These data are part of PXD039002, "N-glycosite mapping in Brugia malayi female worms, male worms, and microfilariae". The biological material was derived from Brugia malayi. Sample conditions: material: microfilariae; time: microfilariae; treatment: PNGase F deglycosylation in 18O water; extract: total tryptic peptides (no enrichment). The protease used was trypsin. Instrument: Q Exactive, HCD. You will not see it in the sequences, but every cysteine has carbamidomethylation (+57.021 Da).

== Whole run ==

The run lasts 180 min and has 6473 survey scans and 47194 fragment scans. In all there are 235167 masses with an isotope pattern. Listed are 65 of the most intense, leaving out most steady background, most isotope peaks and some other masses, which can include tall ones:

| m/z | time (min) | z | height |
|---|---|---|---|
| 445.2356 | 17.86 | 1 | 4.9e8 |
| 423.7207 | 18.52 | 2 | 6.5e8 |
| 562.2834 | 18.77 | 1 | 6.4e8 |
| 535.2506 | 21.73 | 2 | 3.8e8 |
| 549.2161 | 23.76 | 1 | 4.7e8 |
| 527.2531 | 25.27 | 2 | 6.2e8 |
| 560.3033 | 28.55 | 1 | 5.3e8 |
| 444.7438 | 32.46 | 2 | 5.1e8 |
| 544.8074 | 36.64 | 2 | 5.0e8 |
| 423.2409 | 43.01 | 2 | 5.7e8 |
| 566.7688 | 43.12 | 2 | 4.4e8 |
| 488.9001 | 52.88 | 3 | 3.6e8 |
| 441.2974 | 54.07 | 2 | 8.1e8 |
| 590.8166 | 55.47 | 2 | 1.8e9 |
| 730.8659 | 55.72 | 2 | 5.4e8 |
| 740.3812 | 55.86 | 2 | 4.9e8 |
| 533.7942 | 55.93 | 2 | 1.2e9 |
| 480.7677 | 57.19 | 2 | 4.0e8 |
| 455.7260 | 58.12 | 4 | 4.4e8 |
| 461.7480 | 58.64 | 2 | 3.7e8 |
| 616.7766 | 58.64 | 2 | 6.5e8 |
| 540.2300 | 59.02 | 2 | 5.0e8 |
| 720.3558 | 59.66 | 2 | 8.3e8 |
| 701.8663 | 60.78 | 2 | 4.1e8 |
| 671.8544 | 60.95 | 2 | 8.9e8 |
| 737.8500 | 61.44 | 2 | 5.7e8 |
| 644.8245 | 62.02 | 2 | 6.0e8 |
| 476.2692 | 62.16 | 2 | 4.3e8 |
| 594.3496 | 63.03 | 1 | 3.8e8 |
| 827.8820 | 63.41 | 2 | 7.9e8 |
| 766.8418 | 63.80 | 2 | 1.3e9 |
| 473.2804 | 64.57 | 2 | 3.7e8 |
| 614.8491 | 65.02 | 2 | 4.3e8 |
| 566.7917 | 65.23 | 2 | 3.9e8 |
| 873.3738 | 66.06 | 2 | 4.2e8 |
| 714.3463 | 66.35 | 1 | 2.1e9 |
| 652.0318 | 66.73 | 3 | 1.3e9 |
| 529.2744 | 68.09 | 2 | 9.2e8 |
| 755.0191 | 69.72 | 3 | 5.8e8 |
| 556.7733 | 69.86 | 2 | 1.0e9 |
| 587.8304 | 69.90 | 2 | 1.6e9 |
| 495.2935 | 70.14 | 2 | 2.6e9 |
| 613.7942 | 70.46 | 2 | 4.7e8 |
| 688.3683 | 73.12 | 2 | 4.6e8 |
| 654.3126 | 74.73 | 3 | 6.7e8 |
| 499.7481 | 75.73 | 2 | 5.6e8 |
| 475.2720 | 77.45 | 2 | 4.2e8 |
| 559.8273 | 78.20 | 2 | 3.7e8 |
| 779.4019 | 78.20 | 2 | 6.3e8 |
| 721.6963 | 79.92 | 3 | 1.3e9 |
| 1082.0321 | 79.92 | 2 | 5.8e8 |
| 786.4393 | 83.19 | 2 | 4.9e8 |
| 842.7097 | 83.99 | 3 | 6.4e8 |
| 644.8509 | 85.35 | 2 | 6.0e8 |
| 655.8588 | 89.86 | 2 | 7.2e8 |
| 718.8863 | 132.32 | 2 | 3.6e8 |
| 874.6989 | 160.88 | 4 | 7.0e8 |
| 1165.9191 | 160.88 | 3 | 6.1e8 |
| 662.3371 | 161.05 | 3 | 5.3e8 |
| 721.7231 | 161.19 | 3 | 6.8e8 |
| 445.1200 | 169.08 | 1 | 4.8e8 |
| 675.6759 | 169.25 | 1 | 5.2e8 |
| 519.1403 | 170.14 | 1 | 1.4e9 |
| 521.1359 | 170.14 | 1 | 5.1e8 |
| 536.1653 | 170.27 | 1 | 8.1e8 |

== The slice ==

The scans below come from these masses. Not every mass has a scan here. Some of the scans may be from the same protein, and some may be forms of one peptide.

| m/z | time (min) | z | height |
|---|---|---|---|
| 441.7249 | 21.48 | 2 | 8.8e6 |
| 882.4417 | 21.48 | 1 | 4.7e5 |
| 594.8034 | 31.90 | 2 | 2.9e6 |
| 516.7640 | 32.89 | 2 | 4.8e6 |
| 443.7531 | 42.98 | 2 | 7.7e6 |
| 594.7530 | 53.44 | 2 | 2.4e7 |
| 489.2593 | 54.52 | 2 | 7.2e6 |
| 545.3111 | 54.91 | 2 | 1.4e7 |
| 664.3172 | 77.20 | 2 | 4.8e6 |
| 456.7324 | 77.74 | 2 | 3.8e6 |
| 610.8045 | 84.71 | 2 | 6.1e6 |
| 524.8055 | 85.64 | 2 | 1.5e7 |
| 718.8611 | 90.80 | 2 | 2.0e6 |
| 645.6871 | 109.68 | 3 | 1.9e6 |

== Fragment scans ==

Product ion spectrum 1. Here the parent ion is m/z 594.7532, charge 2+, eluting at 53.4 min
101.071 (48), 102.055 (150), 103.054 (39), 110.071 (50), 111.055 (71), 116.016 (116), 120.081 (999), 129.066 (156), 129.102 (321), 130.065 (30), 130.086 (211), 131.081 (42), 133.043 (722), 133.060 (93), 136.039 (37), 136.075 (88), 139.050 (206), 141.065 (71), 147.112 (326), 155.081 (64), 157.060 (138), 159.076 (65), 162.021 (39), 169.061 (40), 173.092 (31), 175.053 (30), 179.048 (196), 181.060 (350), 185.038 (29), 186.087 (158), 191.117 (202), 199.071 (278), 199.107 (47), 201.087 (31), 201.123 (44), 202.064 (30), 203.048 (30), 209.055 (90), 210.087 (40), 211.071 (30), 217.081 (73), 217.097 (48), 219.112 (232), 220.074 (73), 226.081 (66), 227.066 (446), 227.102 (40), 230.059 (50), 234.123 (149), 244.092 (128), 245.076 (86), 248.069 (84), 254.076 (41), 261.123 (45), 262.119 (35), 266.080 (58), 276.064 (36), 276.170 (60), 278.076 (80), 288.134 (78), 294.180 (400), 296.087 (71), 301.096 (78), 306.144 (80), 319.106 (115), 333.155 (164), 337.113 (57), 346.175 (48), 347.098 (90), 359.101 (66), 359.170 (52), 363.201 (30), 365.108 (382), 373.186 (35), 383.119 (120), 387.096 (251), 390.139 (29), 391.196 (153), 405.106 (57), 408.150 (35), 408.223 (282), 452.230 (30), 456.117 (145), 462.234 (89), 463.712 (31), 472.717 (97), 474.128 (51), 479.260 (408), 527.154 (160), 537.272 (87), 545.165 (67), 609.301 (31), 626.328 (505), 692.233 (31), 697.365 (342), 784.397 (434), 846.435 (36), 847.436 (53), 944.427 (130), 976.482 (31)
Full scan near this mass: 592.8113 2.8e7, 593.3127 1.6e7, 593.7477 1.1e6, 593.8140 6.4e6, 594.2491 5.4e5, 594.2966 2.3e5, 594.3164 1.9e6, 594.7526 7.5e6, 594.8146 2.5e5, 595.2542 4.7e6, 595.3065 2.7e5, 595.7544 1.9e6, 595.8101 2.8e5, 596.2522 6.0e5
Identified fragments: 120.081 F immonium; 133.043 C(cam) immonium; 626.328 y5; 227.066 b2-H2O; 784.397 y7; 479.260 y4; 294.180 y2; 697.365 y6; 147.112 y1; 129.102 y1-H2O; 408.223 y3; 387.096 b3-H2O; 219.112 internal-AF; 130.086 y1-NH3; 191.117 internal-AF-CO; 333.155 internal-FAN; 186.087 internal-AN; 391.196 y3-NH3; 102.055 a1; 234.123 internal-NF-CO; 944.427 y8; 319.106 internal-CSA; 472.717 y8++; 462.234 y4-NH3; 245.076 b2; 248.069 internal-CS; 306.144 internal-SAF; 301.096 internal-CSA-H2O; 288.134 internal-SAF-H2O; 217.081 a2; 220.074 internal-CS-CO; 141.065 internal-SA-H2O; 545.165 b5-H2O; 159.076 internal-SA; 276.170 y2-H2O; 405.106 b3; 474.128 b4-H2O; 230.059 internal-CS-H2O; 131.081 internal-SA-CO; 276.064 internal-DC; 262.119 internal-NF; 463.712 y8-H2O++; 609.301 y5-NH3; 692.233 b6-H2O
Rank 1: EDCSAFANFK
P(correct): 99%
Protein: dihydrolipoyllysine-residue acetyltransferase (bma-dlat-1, A0A0H5SLN9)

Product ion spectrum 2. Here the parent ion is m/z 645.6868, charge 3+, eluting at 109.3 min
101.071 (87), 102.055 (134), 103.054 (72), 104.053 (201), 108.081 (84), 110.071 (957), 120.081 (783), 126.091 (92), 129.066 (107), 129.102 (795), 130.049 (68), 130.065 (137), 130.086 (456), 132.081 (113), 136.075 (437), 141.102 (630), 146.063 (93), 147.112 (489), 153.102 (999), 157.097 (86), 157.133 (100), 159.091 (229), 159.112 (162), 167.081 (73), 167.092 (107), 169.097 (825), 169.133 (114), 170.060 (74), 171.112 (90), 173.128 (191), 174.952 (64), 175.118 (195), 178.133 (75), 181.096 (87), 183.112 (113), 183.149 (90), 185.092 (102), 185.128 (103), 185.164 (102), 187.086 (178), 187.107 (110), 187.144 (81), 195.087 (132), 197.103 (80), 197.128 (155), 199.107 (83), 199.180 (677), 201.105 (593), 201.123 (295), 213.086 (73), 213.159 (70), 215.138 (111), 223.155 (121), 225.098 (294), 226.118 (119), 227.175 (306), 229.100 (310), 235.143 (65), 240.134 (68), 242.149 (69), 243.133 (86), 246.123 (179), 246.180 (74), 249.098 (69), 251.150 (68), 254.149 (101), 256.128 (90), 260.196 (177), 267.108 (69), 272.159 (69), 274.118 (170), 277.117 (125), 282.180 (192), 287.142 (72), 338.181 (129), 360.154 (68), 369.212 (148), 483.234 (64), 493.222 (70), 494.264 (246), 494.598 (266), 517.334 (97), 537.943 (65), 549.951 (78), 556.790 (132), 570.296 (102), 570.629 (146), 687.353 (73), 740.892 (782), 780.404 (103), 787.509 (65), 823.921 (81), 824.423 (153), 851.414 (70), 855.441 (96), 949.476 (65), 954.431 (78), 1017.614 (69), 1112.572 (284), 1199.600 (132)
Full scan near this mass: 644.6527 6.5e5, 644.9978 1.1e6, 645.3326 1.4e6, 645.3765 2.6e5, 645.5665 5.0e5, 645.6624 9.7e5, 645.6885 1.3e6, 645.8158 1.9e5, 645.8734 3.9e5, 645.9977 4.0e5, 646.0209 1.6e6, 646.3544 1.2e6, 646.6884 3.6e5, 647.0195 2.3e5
Identified fragments: 110.071 H immonium; 129.102 y1-H2O; 740.892 y14++; 199.180 a2; 147.112 y1; 130.086 y1-NH3; 227.175 b2; 1112.572 y10; 104.053 M immonium; 282.180 internal-PAL; 369.212 internal-PALS; 570.629 y16+++ isotope; 102.055 E immonium; 556.790 y10++; 1199.600 y11; 570.296 y16+++; 254.149 internal-ALS-H2O; 517.334 y5; 246.180 y2; 272.159 internal-ALS; 537.943 y15+++
Rank 1: LIPMPALSPTMEHGTIVK
P(correct): 90%
Protein: dihydrolipoyllysine-residue acetyltransferase (bma-dlat-1, A0A0H5SLN9)

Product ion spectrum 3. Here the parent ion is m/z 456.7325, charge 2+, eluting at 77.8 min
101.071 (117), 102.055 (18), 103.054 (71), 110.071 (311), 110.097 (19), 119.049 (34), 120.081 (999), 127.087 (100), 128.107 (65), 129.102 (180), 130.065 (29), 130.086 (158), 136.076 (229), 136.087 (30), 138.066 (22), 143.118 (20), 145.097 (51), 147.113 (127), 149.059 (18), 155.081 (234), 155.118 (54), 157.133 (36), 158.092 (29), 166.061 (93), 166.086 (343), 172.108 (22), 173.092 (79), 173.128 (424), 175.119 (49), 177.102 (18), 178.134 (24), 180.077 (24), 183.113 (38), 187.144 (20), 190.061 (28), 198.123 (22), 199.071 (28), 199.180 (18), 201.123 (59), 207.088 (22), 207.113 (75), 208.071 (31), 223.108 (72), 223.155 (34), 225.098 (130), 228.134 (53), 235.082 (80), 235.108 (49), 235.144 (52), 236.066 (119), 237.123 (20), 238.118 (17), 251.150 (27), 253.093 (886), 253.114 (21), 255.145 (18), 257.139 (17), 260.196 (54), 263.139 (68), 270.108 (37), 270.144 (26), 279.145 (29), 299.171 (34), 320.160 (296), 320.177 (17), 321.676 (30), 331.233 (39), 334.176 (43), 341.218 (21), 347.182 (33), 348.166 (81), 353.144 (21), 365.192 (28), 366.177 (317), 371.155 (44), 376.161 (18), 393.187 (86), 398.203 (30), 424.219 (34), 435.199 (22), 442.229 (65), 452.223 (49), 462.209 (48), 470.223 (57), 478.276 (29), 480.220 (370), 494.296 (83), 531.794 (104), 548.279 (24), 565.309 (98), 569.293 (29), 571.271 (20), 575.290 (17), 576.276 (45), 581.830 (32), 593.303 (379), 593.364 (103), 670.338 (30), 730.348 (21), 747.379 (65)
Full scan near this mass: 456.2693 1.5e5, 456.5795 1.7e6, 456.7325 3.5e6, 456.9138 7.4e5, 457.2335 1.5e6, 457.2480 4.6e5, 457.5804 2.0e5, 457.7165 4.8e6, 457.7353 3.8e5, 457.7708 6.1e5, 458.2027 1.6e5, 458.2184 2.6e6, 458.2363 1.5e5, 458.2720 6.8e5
Identified fragments: nothing assigned
Rank 1: none found

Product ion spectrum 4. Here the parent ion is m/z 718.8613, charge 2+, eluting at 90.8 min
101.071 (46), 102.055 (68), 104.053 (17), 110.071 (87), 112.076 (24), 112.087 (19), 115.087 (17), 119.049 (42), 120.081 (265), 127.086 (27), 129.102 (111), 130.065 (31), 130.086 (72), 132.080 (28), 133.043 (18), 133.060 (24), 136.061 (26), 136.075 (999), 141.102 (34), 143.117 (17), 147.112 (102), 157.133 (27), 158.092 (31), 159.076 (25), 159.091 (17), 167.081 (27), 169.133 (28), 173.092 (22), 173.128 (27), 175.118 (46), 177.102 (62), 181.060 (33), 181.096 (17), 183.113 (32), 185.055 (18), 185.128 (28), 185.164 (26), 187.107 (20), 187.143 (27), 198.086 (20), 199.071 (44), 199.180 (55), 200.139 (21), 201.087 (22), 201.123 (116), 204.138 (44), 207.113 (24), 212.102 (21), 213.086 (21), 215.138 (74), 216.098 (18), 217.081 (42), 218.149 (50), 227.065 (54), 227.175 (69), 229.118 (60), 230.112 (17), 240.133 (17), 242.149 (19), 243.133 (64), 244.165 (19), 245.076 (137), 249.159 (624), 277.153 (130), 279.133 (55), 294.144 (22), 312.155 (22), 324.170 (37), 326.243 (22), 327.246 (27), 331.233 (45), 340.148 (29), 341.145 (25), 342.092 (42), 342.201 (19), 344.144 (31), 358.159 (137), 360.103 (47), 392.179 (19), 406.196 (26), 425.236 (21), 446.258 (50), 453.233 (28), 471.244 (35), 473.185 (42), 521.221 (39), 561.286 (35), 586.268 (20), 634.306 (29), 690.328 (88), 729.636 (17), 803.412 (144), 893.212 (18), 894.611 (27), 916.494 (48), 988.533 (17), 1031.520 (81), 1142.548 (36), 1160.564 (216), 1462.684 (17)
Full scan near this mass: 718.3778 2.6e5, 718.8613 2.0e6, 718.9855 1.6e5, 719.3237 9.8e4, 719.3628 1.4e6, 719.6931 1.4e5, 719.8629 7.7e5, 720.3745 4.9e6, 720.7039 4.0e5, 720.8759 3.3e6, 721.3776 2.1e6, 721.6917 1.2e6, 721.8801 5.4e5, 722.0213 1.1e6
Identified fragments: 136.075 Y immonium; 249.159 a2; 1160.564 y10; 803.412 y7; 245.076 internal-ED; 358.159 internal-IED; 277.153 b2; 201.123 y2-NH3; 129.102 y1-H2O; 147.112 y1; 690.328 y6; 1031.520 y9; 215.138 internal-IE-CO; 130.086 y1-NH3; 227.175 internal-LI; 102.055 E immonium; 243.133 internal-IE; 229.118 internal-DL; 199.180 internal-LI-CO; 227.065 internal-ED-H2O; 218.149 y2; 446.258 y4; 916.494 y8; 360.103 internal-EDD; 331.233 y3; 473.185 internal-IEDD; 342.092 internal-EDD-H2O; 217.081 internal-ED-CO; 521.221 b4; 1142.548 y10-H2O; 471.244 internal-IEDL; 561.286 y5; 344.144 internal-DDL; 340.148 internal-IED-H2O; 634.306 b5; 185.128 internal-LA; 157.133 internal-LA-CO; 406.196 b3; 200.139 y2-H2O; 342.201 internal-DLI
Rank 1: YIEDLIEDDLAK
P(correct): 99%
Protein: Bm7165 (Bm7165, A0A0I9R3E3)

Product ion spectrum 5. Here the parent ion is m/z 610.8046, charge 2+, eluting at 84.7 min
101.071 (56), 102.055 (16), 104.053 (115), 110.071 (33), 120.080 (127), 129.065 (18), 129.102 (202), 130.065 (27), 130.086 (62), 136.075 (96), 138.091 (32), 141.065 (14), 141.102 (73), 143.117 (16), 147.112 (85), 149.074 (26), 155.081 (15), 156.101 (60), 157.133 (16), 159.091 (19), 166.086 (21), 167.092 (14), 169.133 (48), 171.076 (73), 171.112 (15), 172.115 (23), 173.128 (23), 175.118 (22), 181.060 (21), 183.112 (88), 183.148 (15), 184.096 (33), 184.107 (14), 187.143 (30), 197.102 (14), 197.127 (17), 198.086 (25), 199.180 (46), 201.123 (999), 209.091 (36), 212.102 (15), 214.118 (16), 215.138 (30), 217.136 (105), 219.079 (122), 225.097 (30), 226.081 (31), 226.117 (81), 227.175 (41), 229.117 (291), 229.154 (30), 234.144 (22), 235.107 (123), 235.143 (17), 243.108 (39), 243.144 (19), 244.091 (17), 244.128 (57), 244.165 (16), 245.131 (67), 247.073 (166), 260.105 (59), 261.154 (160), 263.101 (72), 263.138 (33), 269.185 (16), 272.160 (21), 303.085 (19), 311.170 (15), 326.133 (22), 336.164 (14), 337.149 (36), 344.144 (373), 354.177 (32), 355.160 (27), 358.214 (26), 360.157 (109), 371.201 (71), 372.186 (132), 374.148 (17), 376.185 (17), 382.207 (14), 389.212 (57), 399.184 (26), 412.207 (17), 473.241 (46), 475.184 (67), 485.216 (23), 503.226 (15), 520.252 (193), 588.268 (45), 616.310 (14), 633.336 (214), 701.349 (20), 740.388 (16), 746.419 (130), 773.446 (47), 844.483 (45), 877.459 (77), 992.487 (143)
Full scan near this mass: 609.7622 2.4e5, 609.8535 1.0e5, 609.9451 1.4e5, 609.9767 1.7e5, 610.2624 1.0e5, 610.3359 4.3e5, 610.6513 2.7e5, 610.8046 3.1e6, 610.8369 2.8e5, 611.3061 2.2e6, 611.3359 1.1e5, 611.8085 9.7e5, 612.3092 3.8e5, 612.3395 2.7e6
Identified fragments: 201.123 a2; 344.144 b3; 229.117 b2; 633.336 y5; 129.102 y1-H2O; 520.252 y4; 247.073 internal-DM; 261.154 y2; 992.487 y8; 372.186 y3-NH3; 746.419 y6; 219.079 internal-DM-CO; 104.053 M immonium; 360.157 internal-LDM; 217.136 internal-ML-CO; 147.112 y1; 877.459 y7; 371.201 y3-H2O; 475.184 b4; 245.131 internal-ML; 130.086 y1-NH3; 260.105 internal-MQ; 389.212 y3; 244.128 y2-NH3; 101.071 Q immonium; 473.241 internal-LDML; 199.180 internal-LL-CO; 588.268 b5; 227.175 internal-LL; 243.108 internal-QN; 358.214 internal-MLL; 326.133 b3-H2O; 701.349 b6; 243.144 y2-H2O; 374.148 internal-MQN; 503.226 y4-NH3; 616.310 y5-NH3
Rank 1: DLDMLLMQNK
P(correct): 99%
Protein: 60S ribosomal protein L32 (Bma-rpl-32, A0A4E9FTE9)

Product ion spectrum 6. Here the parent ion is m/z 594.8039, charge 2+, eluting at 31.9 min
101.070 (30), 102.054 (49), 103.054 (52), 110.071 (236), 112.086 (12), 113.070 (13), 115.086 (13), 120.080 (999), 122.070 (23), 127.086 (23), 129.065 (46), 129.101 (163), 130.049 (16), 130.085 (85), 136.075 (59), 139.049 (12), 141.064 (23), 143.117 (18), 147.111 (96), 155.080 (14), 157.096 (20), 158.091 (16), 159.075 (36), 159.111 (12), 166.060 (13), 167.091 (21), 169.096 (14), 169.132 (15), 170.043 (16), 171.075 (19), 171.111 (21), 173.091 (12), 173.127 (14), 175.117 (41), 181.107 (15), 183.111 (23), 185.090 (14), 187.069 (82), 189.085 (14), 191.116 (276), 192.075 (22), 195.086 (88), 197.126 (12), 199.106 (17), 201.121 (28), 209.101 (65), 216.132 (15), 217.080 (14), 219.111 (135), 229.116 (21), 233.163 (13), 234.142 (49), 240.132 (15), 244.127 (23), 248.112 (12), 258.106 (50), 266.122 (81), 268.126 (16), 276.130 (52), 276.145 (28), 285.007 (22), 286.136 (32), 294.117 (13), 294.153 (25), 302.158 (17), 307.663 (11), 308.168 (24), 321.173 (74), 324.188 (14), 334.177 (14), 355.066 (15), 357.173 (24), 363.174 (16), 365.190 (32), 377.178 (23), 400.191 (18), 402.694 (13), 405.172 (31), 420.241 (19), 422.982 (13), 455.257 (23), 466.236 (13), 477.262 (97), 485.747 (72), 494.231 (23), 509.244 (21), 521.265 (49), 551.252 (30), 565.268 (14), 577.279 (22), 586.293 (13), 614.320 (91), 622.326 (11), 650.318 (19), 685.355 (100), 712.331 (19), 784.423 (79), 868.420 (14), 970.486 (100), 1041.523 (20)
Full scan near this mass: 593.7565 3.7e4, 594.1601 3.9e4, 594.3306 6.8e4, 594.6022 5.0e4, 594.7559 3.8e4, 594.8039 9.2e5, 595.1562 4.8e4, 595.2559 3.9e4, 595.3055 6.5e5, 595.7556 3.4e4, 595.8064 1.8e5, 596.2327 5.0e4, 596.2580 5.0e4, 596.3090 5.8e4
Identified fragments: 120.080 F immonium; 191.116 a2; 110.071 H immonium; 129.101 y1-H2O; 219.111 b2; 970.486 y10; 685.355 y7; 477.262 y5; 147.111 y1; 614.320 y6; 195.086 internal-HG; 130.085 y1-NH3; 187.069 internal-GE; 266.122 internal-AHG; 784.423 y8; 321.173 y3; 485.747 y10++; 209.101 internal-AH; 276.130 b3; 258.106 internal-AGE; 234.142 y2; 102.054 E immonium; 521.265 y11++; 129.065 internal-AG; 159.075 internal-GE-CO; 286.136 internal-GEV; 365.190 internal-VAHG; 405.172 b4; 101.070 internal-AG-CO; 201.121 internal-EV-CO; 294.153 internal-HGV; 308.168 internal-VAH; 357.173 internal-AGEV; 244.127 internal-GVS; 377.178 a4; 167.091 internal-HG-CO; 229.116 internal-EV; 171.111 internal-VA; 157.096 internal-GV; 1041.523 y11; 420.241 y4; 712.331 b7; 143.117 internal-VA-CO; 268.126 internal-GEV-H2O; 181.107 internal-AH-CO; 216.132 y2-H2O; 868.420 b9; 334.177 y7-H2O++; 307.663 y6++
Rank 1: FAGEVAHGVSSK
P(correct): 99%
Protein: 60S ribosomal protein L32 (Bma-rpl-32, A0A4E9FTE9)

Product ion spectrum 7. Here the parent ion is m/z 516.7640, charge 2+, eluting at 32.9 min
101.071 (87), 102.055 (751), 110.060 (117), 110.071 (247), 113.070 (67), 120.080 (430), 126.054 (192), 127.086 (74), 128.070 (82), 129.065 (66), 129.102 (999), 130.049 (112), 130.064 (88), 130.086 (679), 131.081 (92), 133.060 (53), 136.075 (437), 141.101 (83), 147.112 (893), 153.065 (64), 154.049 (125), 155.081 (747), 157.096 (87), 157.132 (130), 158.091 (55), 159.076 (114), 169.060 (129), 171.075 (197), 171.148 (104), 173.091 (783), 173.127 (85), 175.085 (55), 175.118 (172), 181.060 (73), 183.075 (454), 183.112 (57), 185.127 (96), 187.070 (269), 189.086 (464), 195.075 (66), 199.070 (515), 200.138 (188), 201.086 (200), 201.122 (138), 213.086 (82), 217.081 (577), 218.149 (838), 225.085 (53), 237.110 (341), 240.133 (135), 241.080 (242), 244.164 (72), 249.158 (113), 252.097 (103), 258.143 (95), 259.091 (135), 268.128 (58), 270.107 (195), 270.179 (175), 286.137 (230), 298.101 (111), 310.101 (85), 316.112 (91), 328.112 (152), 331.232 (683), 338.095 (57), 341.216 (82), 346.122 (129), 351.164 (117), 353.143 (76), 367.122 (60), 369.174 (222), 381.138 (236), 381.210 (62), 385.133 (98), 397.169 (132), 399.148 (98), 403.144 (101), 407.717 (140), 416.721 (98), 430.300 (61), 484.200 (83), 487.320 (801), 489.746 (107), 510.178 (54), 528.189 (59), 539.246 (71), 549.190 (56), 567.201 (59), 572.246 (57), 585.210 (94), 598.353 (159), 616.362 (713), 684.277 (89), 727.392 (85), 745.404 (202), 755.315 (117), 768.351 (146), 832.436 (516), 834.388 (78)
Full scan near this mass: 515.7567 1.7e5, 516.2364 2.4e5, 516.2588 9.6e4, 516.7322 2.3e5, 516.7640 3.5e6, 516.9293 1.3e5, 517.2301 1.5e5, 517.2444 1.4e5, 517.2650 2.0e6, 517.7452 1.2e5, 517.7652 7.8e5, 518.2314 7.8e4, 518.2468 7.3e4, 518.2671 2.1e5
Identified fragments: 129.102 y1-H2O; 147.112 y1; 218.149 y2; 487.320 y5; 173.091 a2; 102.055 a1; 616.362 y6; 331.232 y3; 130.086 y1-NH3; 217.081 internal-SE; 832.436 y8; 199.070 internal-SE-H2O; 189.086 internal-SE-CO; 183.075 b2-H2O; 187.070 internal-EG; 241.080 internal-EE-H2O; 286.137 internal-EGV; 745.404 y7; 201.086 b2; 270.107 b3-H2O; 200.138 y2-H2O; 270.179 internal-GVL; 598.353 y6-H2O; 328.112 internal-SEE-H2O; 407.717 y8-H2O++; 201.122 y2-NH3; 259.091 internal-EE; 157.132 internal-LA-CO; 169.060 internal-EG-H2O; 346.122 internal-SEE; 159.076 internal-AS; 298.101 internal-EEG-H2O; 403.144 internal-SEEG; 416.721 y8++; 399.148 b4-H2O; 185.127 internal-LA; 585.210 b6-H2O; 131.081 internal-AS-CO; 316.112 internal-EEG; 684.277 b7-H2O; 157.096 internal-GV; 727.392 y7-H2O; 341.216 internal-GVLA; 244.164 y5++; 430.300 y4; 528.189 b5-H2O; 268.128 internal-EGV-H2O
Rank 1: EASEEGVLAK
P(correct): 99%
Protein: dihydrolipoyllysine-residue acetyltransferase (bma-dlat-1, A0A0H5SLN9)

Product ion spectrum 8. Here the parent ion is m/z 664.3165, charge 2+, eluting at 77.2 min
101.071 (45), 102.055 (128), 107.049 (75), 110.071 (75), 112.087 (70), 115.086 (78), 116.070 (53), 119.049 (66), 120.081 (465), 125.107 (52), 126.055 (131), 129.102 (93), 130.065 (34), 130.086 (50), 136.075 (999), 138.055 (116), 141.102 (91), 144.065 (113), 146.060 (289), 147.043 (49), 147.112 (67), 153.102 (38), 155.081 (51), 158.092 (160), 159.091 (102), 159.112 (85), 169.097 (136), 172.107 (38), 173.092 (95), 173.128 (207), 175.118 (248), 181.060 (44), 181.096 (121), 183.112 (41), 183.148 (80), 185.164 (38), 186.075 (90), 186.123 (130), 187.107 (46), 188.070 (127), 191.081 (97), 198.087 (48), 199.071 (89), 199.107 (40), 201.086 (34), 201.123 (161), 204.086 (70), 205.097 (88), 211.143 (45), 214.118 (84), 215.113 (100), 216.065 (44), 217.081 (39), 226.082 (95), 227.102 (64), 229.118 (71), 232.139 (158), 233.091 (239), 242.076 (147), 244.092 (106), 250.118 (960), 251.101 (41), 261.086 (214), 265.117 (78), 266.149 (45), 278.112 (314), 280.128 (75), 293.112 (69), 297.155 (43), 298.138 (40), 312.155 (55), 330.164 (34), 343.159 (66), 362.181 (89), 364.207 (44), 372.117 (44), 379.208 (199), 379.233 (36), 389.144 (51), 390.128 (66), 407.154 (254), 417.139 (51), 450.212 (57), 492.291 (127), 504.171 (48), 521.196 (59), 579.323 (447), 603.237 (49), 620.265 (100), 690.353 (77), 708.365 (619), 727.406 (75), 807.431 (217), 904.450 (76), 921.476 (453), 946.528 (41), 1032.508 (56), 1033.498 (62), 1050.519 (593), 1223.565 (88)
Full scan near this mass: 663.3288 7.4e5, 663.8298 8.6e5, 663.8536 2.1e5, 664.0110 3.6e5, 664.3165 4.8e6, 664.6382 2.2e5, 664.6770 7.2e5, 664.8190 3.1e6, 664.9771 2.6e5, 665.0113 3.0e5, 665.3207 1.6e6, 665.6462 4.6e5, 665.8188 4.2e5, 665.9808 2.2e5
Identified fragments: 136.075 Y immonium; 250.118 a2; 708.365 y6; 1050.519 y9; 120.081 F immonium; 921.476 y8; 579.323 y5; 278.112 b2; 407.154 b3; 175.118 y1; 807.431 y7; 261.086 b2-NH3; 173.128 internal-SL-CO; 379.208 y3; 201.123 internal-SL; 158.092 y1-NH3; 232.139 y2; 186.123 internal-NV-CO; 102.055 E immonium; 492.291 y4; 244.092 internal-EN; 215.113 y2-NH3; 620.265 b5; 226.082 internal-EN-H2O; 199.071 internal-ES-H2O; 362.181 y3-NH3; 205.097 internal-FG; 214.118 internal-NV; 265.117 internal-YE-CO; 690.353 y6-H2O; 904.450 y8-NH3; 229.118 internal-VE; 112.087 R-NH3 immonium; 293.112 internal-YE; 390.128 b3-NH3; 343.159 internal-ENV; 1033.498 y9-NH3; 521.196 b4; 1032.508 y9-H2O; 312.155 internal-ESL-H2O; 389.144 b3-H2O; 603.237 b5-NH3; 504.171 b4-NH3; 183.112 internal-SL-H2O; 217.081 internal-ES; 330.164 internal-ESL
Rank 1: NYENVESLFGR
P(correct): 99%
Protein: Suppressor of forked protein, putative (Bma-suf-1, A0A4E9FHC3)

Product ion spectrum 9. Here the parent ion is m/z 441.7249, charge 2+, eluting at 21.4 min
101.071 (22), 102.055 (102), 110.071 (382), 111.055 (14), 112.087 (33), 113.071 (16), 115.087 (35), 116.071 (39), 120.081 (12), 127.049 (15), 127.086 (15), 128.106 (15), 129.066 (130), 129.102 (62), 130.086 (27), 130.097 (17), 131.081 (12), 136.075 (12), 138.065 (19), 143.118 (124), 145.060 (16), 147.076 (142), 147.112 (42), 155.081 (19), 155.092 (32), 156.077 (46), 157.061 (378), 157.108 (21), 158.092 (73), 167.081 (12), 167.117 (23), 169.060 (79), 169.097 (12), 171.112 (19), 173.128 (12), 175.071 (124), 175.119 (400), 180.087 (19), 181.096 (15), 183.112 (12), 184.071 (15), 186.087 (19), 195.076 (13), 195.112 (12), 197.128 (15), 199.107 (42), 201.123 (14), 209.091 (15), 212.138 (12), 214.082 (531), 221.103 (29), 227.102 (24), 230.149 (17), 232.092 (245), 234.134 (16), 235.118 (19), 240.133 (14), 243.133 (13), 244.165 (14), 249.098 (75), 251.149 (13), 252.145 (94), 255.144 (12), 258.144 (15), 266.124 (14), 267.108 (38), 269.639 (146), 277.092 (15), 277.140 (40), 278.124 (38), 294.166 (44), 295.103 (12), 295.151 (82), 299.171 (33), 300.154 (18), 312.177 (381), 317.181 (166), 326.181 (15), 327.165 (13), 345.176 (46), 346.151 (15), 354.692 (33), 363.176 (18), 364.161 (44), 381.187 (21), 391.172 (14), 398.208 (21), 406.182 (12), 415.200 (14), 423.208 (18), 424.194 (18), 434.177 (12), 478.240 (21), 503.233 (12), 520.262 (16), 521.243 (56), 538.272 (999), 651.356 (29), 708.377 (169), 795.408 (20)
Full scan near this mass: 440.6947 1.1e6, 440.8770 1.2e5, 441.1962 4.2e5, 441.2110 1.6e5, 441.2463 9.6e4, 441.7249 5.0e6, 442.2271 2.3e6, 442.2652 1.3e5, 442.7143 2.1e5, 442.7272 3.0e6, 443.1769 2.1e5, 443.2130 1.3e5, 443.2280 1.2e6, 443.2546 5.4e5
Identified fragments: 538.272 y4; 214.082 b3-H2O; 175.119 y1; 110.071 H immonium; 312.177 y2; 157.061 b2-H2O; 232.092 b3; 708.377 y6; 317.181 a4; 269.639 y4++; 147.076 a2; 175.071 b2; 143.118 internal-GL-CO; 102.055 E immonium; 295.151 y2-NH3; 249.098 internal-EH-H2O; 158.092 y1-NH3; 521.243 y4-NH3; 345.176 b4; 364.161 internal-PEH; 294.166 y2-H2O; 199.107 internal-PE-CO; 267.108 internal-EH; 112.087 R-NH3 immonium; 354.692 y6++; 651.356 y5; 227.102 internal-PE; 157.108 y1-H2O; 398.208 y7++; 795.408 y7; 171.112 internal-GL; 423.208 y3-H2O; 424.194 y3-NH3; 145.060 internal-SG; 520.262 y4-H2O; 258.144 internal-SGL; 326.181 y5++; 209.091 internal-PE-H2O; 127.049 internal-SG-H2O; 346.151 internal-PEH-H2O; 240.133 internal-SGL-H2O; 327.165 b4-H2O
Rank 1: SSGLPEHR
P(correct): 99%
Protein: dihydrolipoyllysine-residue acetyltransferase (bma-dlat-1, A0A0H5SLN9)

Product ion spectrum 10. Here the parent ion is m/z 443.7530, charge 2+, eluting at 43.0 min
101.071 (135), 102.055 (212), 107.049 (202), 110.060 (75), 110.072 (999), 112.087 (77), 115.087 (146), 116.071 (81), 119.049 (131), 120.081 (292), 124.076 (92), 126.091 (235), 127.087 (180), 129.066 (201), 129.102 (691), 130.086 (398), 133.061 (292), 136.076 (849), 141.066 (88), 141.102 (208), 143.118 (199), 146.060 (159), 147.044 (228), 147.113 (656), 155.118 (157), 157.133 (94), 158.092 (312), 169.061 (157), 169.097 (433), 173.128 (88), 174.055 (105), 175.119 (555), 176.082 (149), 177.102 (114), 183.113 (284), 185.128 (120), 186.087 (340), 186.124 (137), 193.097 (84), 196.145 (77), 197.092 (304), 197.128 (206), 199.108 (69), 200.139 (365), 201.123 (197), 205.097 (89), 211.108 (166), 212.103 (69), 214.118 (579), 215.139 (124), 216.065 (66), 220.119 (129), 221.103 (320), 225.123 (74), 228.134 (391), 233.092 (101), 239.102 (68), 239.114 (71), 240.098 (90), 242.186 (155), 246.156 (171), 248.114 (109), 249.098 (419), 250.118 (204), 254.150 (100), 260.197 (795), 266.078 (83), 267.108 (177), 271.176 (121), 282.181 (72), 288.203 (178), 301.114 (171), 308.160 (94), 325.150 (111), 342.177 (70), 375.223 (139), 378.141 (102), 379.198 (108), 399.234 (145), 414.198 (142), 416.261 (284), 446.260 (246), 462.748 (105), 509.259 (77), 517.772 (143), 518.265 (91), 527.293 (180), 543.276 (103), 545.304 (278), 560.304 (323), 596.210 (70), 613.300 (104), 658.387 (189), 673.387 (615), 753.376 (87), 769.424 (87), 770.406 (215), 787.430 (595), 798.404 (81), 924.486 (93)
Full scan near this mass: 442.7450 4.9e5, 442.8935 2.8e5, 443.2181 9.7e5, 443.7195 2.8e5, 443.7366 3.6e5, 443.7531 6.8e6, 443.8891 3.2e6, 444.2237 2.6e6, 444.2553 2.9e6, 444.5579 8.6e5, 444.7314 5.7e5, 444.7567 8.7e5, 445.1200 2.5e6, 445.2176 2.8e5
Identified fragments: 260.197 y2; 129.102 y1-H2O; 147.113 y1; 673.387 y6; 787.430 y7; 214.118 b2; 130.086 y1-NH3; 560.304 y5; 197.092 b2-NH3; 446.260 y4; 770.406 y7-NH3; 301.114 internal-NAD; 242.186 y2-H2O; 414.198 internal-LNAD; 375.223 y3; 186.124 a2; 543.276 y5-NH3; 769.424 y7-H2O; 342.177 internal-NLN
Rank 1: VNLNADLK
P(correct): 99%
Protein: dihydrolipoyllysine-residue acetyltransferase (bma-dlat-1, A0A0H5SLN9)
Apparently also in the isolation window: NYQHEIEQIR (3+, m/z 443.89): 175.119 y1; 288.203 y2; 416.261 y3; 545.304 y4; 658.387 y5; 924.486 y7

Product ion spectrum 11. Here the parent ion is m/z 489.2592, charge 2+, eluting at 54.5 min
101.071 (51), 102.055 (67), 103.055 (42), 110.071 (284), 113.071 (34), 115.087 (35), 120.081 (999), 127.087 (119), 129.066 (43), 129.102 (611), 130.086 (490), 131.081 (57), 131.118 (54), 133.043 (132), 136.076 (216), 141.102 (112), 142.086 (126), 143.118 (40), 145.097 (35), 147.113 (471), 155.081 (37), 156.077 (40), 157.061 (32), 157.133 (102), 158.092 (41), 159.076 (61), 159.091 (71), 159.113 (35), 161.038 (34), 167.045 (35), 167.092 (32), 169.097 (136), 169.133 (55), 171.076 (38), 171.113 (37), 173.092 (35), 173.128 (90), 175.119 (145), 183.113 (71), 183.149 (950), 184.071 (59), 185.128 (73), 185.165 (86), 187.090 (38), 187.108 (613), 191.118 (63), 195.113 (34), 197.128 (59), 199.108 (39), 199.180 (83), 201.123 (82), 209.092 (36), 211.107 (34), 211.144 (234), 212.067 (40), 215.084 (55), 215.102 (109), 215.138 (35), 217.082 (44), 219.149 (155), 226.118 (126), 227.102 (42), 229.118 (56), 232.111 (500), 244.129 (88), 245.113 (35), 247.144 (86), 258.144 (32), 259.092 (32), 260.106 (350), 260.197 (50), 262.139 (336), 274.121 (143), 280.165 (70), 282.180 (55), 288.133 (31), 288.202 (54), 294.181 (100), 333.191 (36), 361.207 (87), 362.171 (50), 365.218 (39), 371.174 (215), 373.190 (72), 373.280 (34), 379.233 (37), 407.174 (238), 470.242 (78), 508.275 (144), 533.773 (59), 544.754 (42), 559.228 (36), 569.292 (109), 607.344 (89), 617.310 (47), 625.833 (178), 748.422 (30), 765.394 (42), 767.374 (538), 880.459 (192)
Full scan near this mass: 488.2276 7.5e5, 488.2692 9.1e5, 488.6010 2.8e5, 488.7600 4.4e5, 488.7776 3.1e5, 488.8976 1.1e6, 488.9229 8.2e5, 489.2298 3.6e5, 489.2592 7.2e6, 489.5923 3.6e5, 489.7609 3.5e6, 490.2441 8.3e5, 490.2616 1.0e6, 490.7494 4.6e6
Identified fragments: 120.081 F immonium; 183.149 a2; 129.102 y1-H2O; 767.374 y6; 130.086 y1-NH3; 147.113 y1; 262.139 y2; 407.174 internal-CVF; 211.144 b2; 371.174 b3; 880.459 y7; 508.275 y4; 133.043 C(cam) immonium; 607.344 y5; 244.129 y2-H2O; 361.207 y3; 470.242 b4; 373.190 internal-ICV; 362.171 internal-FVD; 617.310 b5; 245.113 y2-NH3
Rank 1: PICVFVDK
P(correct): 99%
Protein: dihydrolipoyllysine-residue acetyltransferase (bma-dlat-1, A0A0H5SLN9)

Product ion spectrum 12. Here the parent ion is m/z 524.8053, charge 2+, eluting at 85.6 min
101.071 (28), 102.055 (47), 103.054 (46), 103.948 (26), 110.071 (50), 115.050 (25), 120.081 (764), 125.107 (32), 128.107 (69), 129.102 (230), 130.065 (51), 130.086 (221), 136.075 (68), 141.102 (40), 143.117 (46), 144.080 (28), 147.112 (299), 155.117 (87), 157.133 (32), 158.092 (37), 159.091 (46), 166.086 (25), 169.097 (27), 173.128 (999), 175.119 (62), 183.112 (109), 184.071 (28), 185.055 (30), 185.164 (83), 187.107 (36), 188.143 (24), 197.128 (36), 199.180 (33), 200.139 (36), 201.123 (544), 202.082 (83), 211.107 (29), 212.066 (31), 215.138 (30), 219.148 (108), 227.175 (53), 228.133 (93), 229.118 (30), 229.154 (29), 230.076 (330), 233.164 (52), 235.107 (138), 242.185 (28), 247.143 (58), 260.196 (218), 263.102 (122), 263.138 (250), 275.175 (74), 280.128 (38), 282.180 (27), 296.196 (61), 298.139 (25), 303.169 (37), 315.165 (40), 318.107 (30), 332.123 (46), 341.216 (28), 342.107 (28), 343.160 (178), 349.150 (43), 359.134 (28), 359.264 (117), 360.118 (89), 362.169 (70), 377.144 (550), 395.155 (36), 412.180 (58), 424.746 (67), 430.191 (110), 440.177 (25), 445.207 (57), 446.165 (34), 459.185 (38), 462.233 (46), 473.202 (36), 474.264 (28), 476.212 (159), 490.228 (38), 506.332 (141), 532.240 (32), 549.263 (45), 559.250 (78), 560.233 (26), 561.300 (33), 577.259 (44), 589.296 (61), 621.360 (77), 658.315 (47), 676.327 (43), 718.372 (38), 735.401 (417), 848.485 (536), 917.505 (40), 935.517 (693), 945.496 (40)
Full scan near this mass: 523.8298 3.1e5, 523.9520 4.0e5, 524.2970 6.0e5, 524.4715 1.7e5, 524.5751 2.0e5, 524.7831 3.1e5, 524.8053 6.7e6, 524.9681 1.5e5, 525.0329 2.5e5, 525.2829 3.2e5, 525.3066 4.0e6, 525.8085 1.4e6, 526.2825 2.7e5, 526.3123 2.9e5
Identified fragments: 173.128 a2; 120.081 F immonium; 935.517 y8; 377.144 internal-NDF; 201.123 b2; 848.485 y7; 735.401 y6; 230.076 internal-ND; 147.112 y1; 129.102 y1-H2O; 130.086 y1-NH3; 260.196 y2; 343.160 internal-IND; 476.212 internal-NDFV; 506.332 y4; 235.107 internal-DF-CO; 263.102 internal-DF; 359.264 y3; 430.191 internal-SIND; 183.112 b2-H2O; 219.148 internal-FV-CO; 228.133 internal-IN; 202.082 internal-ND-CO; 621.360 y5; 362.169 internal-DFV; 424.746 y7++; 296.196 b3-H2O; 247.143 internal-FV; 315.165 internal-SIN; 917.505 y8-H2O; 718.372 y6-NH3; 490.228 internal-INDF; 200.139 internal-IN-CO; 242.185 y2-H2O
Rank 1: ISINDFVIK
P(correct): 99%
Protein: dihydrolipoyllysine-residue acetyltransferase (bma-dlat-1, A0A0H5SLN9)

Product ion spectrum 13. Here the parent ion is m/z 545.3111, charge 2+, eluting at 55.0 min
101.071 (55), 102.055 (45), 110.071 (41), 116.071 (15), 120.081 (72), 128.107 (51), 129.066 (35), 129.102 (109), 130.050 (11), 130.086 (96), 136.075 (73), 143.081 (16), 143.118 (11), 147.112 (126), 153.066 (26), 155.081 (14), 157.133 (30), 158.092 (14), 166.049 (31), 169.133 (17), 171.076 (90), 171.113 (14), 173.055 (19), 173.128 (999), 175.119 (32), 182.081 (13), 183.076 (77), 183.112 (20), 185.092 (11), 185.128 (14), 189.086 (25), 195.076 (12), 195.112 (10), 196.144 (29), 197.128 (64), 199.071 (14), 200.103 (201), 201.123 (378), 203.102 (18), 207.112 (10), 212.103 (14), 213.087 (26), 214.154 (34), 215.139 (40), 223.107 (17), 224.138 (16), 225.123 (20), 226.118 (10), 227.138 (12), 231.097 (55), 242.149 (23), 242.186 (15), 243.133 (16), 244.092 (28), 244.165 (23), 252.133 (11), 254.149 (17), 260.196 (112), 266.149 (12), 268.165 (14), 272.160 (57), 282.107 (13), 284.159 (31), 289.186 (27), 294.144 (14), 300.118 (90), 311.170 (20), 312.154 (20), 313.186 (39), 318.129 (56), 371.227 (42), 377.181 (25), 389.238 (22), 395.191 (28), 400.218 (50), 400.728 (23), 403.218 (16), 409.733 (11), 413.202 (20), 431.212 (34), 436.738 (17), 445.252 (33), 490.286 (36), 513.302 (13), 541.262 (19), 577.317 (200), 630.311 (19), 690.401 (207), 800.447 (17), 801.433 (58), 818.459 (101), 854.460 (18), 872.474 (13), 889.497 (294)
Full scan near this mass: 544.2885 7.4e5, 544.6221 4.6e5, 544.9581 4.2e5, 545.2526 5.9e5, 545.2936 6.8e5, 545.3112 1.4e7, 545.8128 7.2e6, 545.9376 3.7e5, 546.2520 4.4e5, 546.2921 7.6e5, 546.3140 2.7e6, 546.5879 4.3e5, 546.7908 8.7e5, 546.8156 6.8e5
Identified fragments: 173.128 a2; 201.123 b2; 889.497 y8; 690.401 y6; 200.103 internal-AQ; 577.317 y5; 147.112 y1; 260.196 y2; 129.102 y1-H2O; 818.459 y7; 130.086 y1-NH3; 300.118 internal-STE-H2O; 171.076 internal-ST-H2O; 801.433 y7-NH3; 272.160 b3; 318.129 internal-STE; 101.071 Q immonium; 231.097 internal-TE; 400.218 b4; 102.055 E immonium; 371.227 y3-H2O; 215.139 internal-EI-CO; 313.186 internal-LAQ; 490.286 y4; 431.212 internal-ISTE; 214.154 internal-QI-CO; 445.252 y8++; 157.133 internal-LA-CO; 213.087 internal-TE-H2O; 189.086 internal-ST; 400.728 y7-H2O++; 242.149 internal-QI; 244.165 a3; 389.238 y3; 225.123 internal-EI-H2O; 183.112 b2-H2O; 203.102 internal-TE-CO; 254.149 b3-H2O; 800.447 y7-H2O; 436.738 y8-NH3++; 243.133 internal-EI; 242.186 y2-H2O; 185.128 internal-LA; 513.302 b5; 872.474 y8-NH3; 409.733 y7++
Rank 1: SLAQISTEIK
P(correct): 99%
Protein: dihydrolipoyllysine-residue acetyltransferase (bma-dlat-1, A0A0H5SLN9)

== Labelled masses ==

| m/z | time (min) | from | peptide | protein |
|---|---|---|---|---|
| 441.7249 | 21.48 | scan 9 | SSGLPEHR | bma-dlat-1 |
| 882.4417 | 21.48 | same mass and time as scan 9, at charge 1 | SSGLPEHR | bma-dlat-1 |
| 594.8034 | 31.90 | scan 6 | FAGEVAHGVSSK | Bma-rpl-32 |
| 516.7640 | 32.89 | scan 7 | EASEEGVLAK | bma-dlat-1 |
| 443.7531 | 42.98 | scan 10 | VNLNADLK | bma-dlat-1 |
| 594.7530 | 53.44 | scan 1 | EDCSAFANFK | bma-dlat-1 |
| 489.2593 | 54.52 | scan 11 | PICVFVDK | bma-dlat-1 |
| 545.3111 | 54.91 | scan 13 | SLAQISTEIK | bma-dlat-1 |
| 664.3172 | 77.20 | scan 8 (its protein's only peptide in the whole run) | NYENVESLFGR | Bma-suf-1 (rests on one peptide) |
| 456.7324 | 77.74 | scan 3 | unknown | - |
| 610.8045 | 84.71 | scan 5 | DLDMLLMQNK | Bma-rpl-32 |
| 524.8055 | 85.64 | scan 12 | ISINDFVIK | bma-dlat-1 |
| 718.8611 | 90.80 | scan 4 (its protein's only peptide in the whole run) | YIEDLIEDDLAK | Bm7165 (A0A0I9R3E3) (rests on one peptide) |
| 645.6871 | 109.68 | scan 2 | LIPMPALSPTMEHGTIVK | bma-dlat-1 |

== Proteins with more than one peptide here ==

- Scans 1, 2, 7, 9, 10, 11, 12 and 13: 8 peptides of dihydrolipoyllysine-residue acetyltransferase (bma-dlat-1, A0A0H5SLN9). These scans cover residues 82-107, 135-144, 159-166, 168-177, 334-341, 347-355 and 408-417 of its 588 residues.
- Scans 5 and 6: 2 peptides of 60S ribosomal protein L32 (Bma-rpl-32, A0A4E9FTE9). These scans cover residues 129-138 and 140-151 of its 180 residues.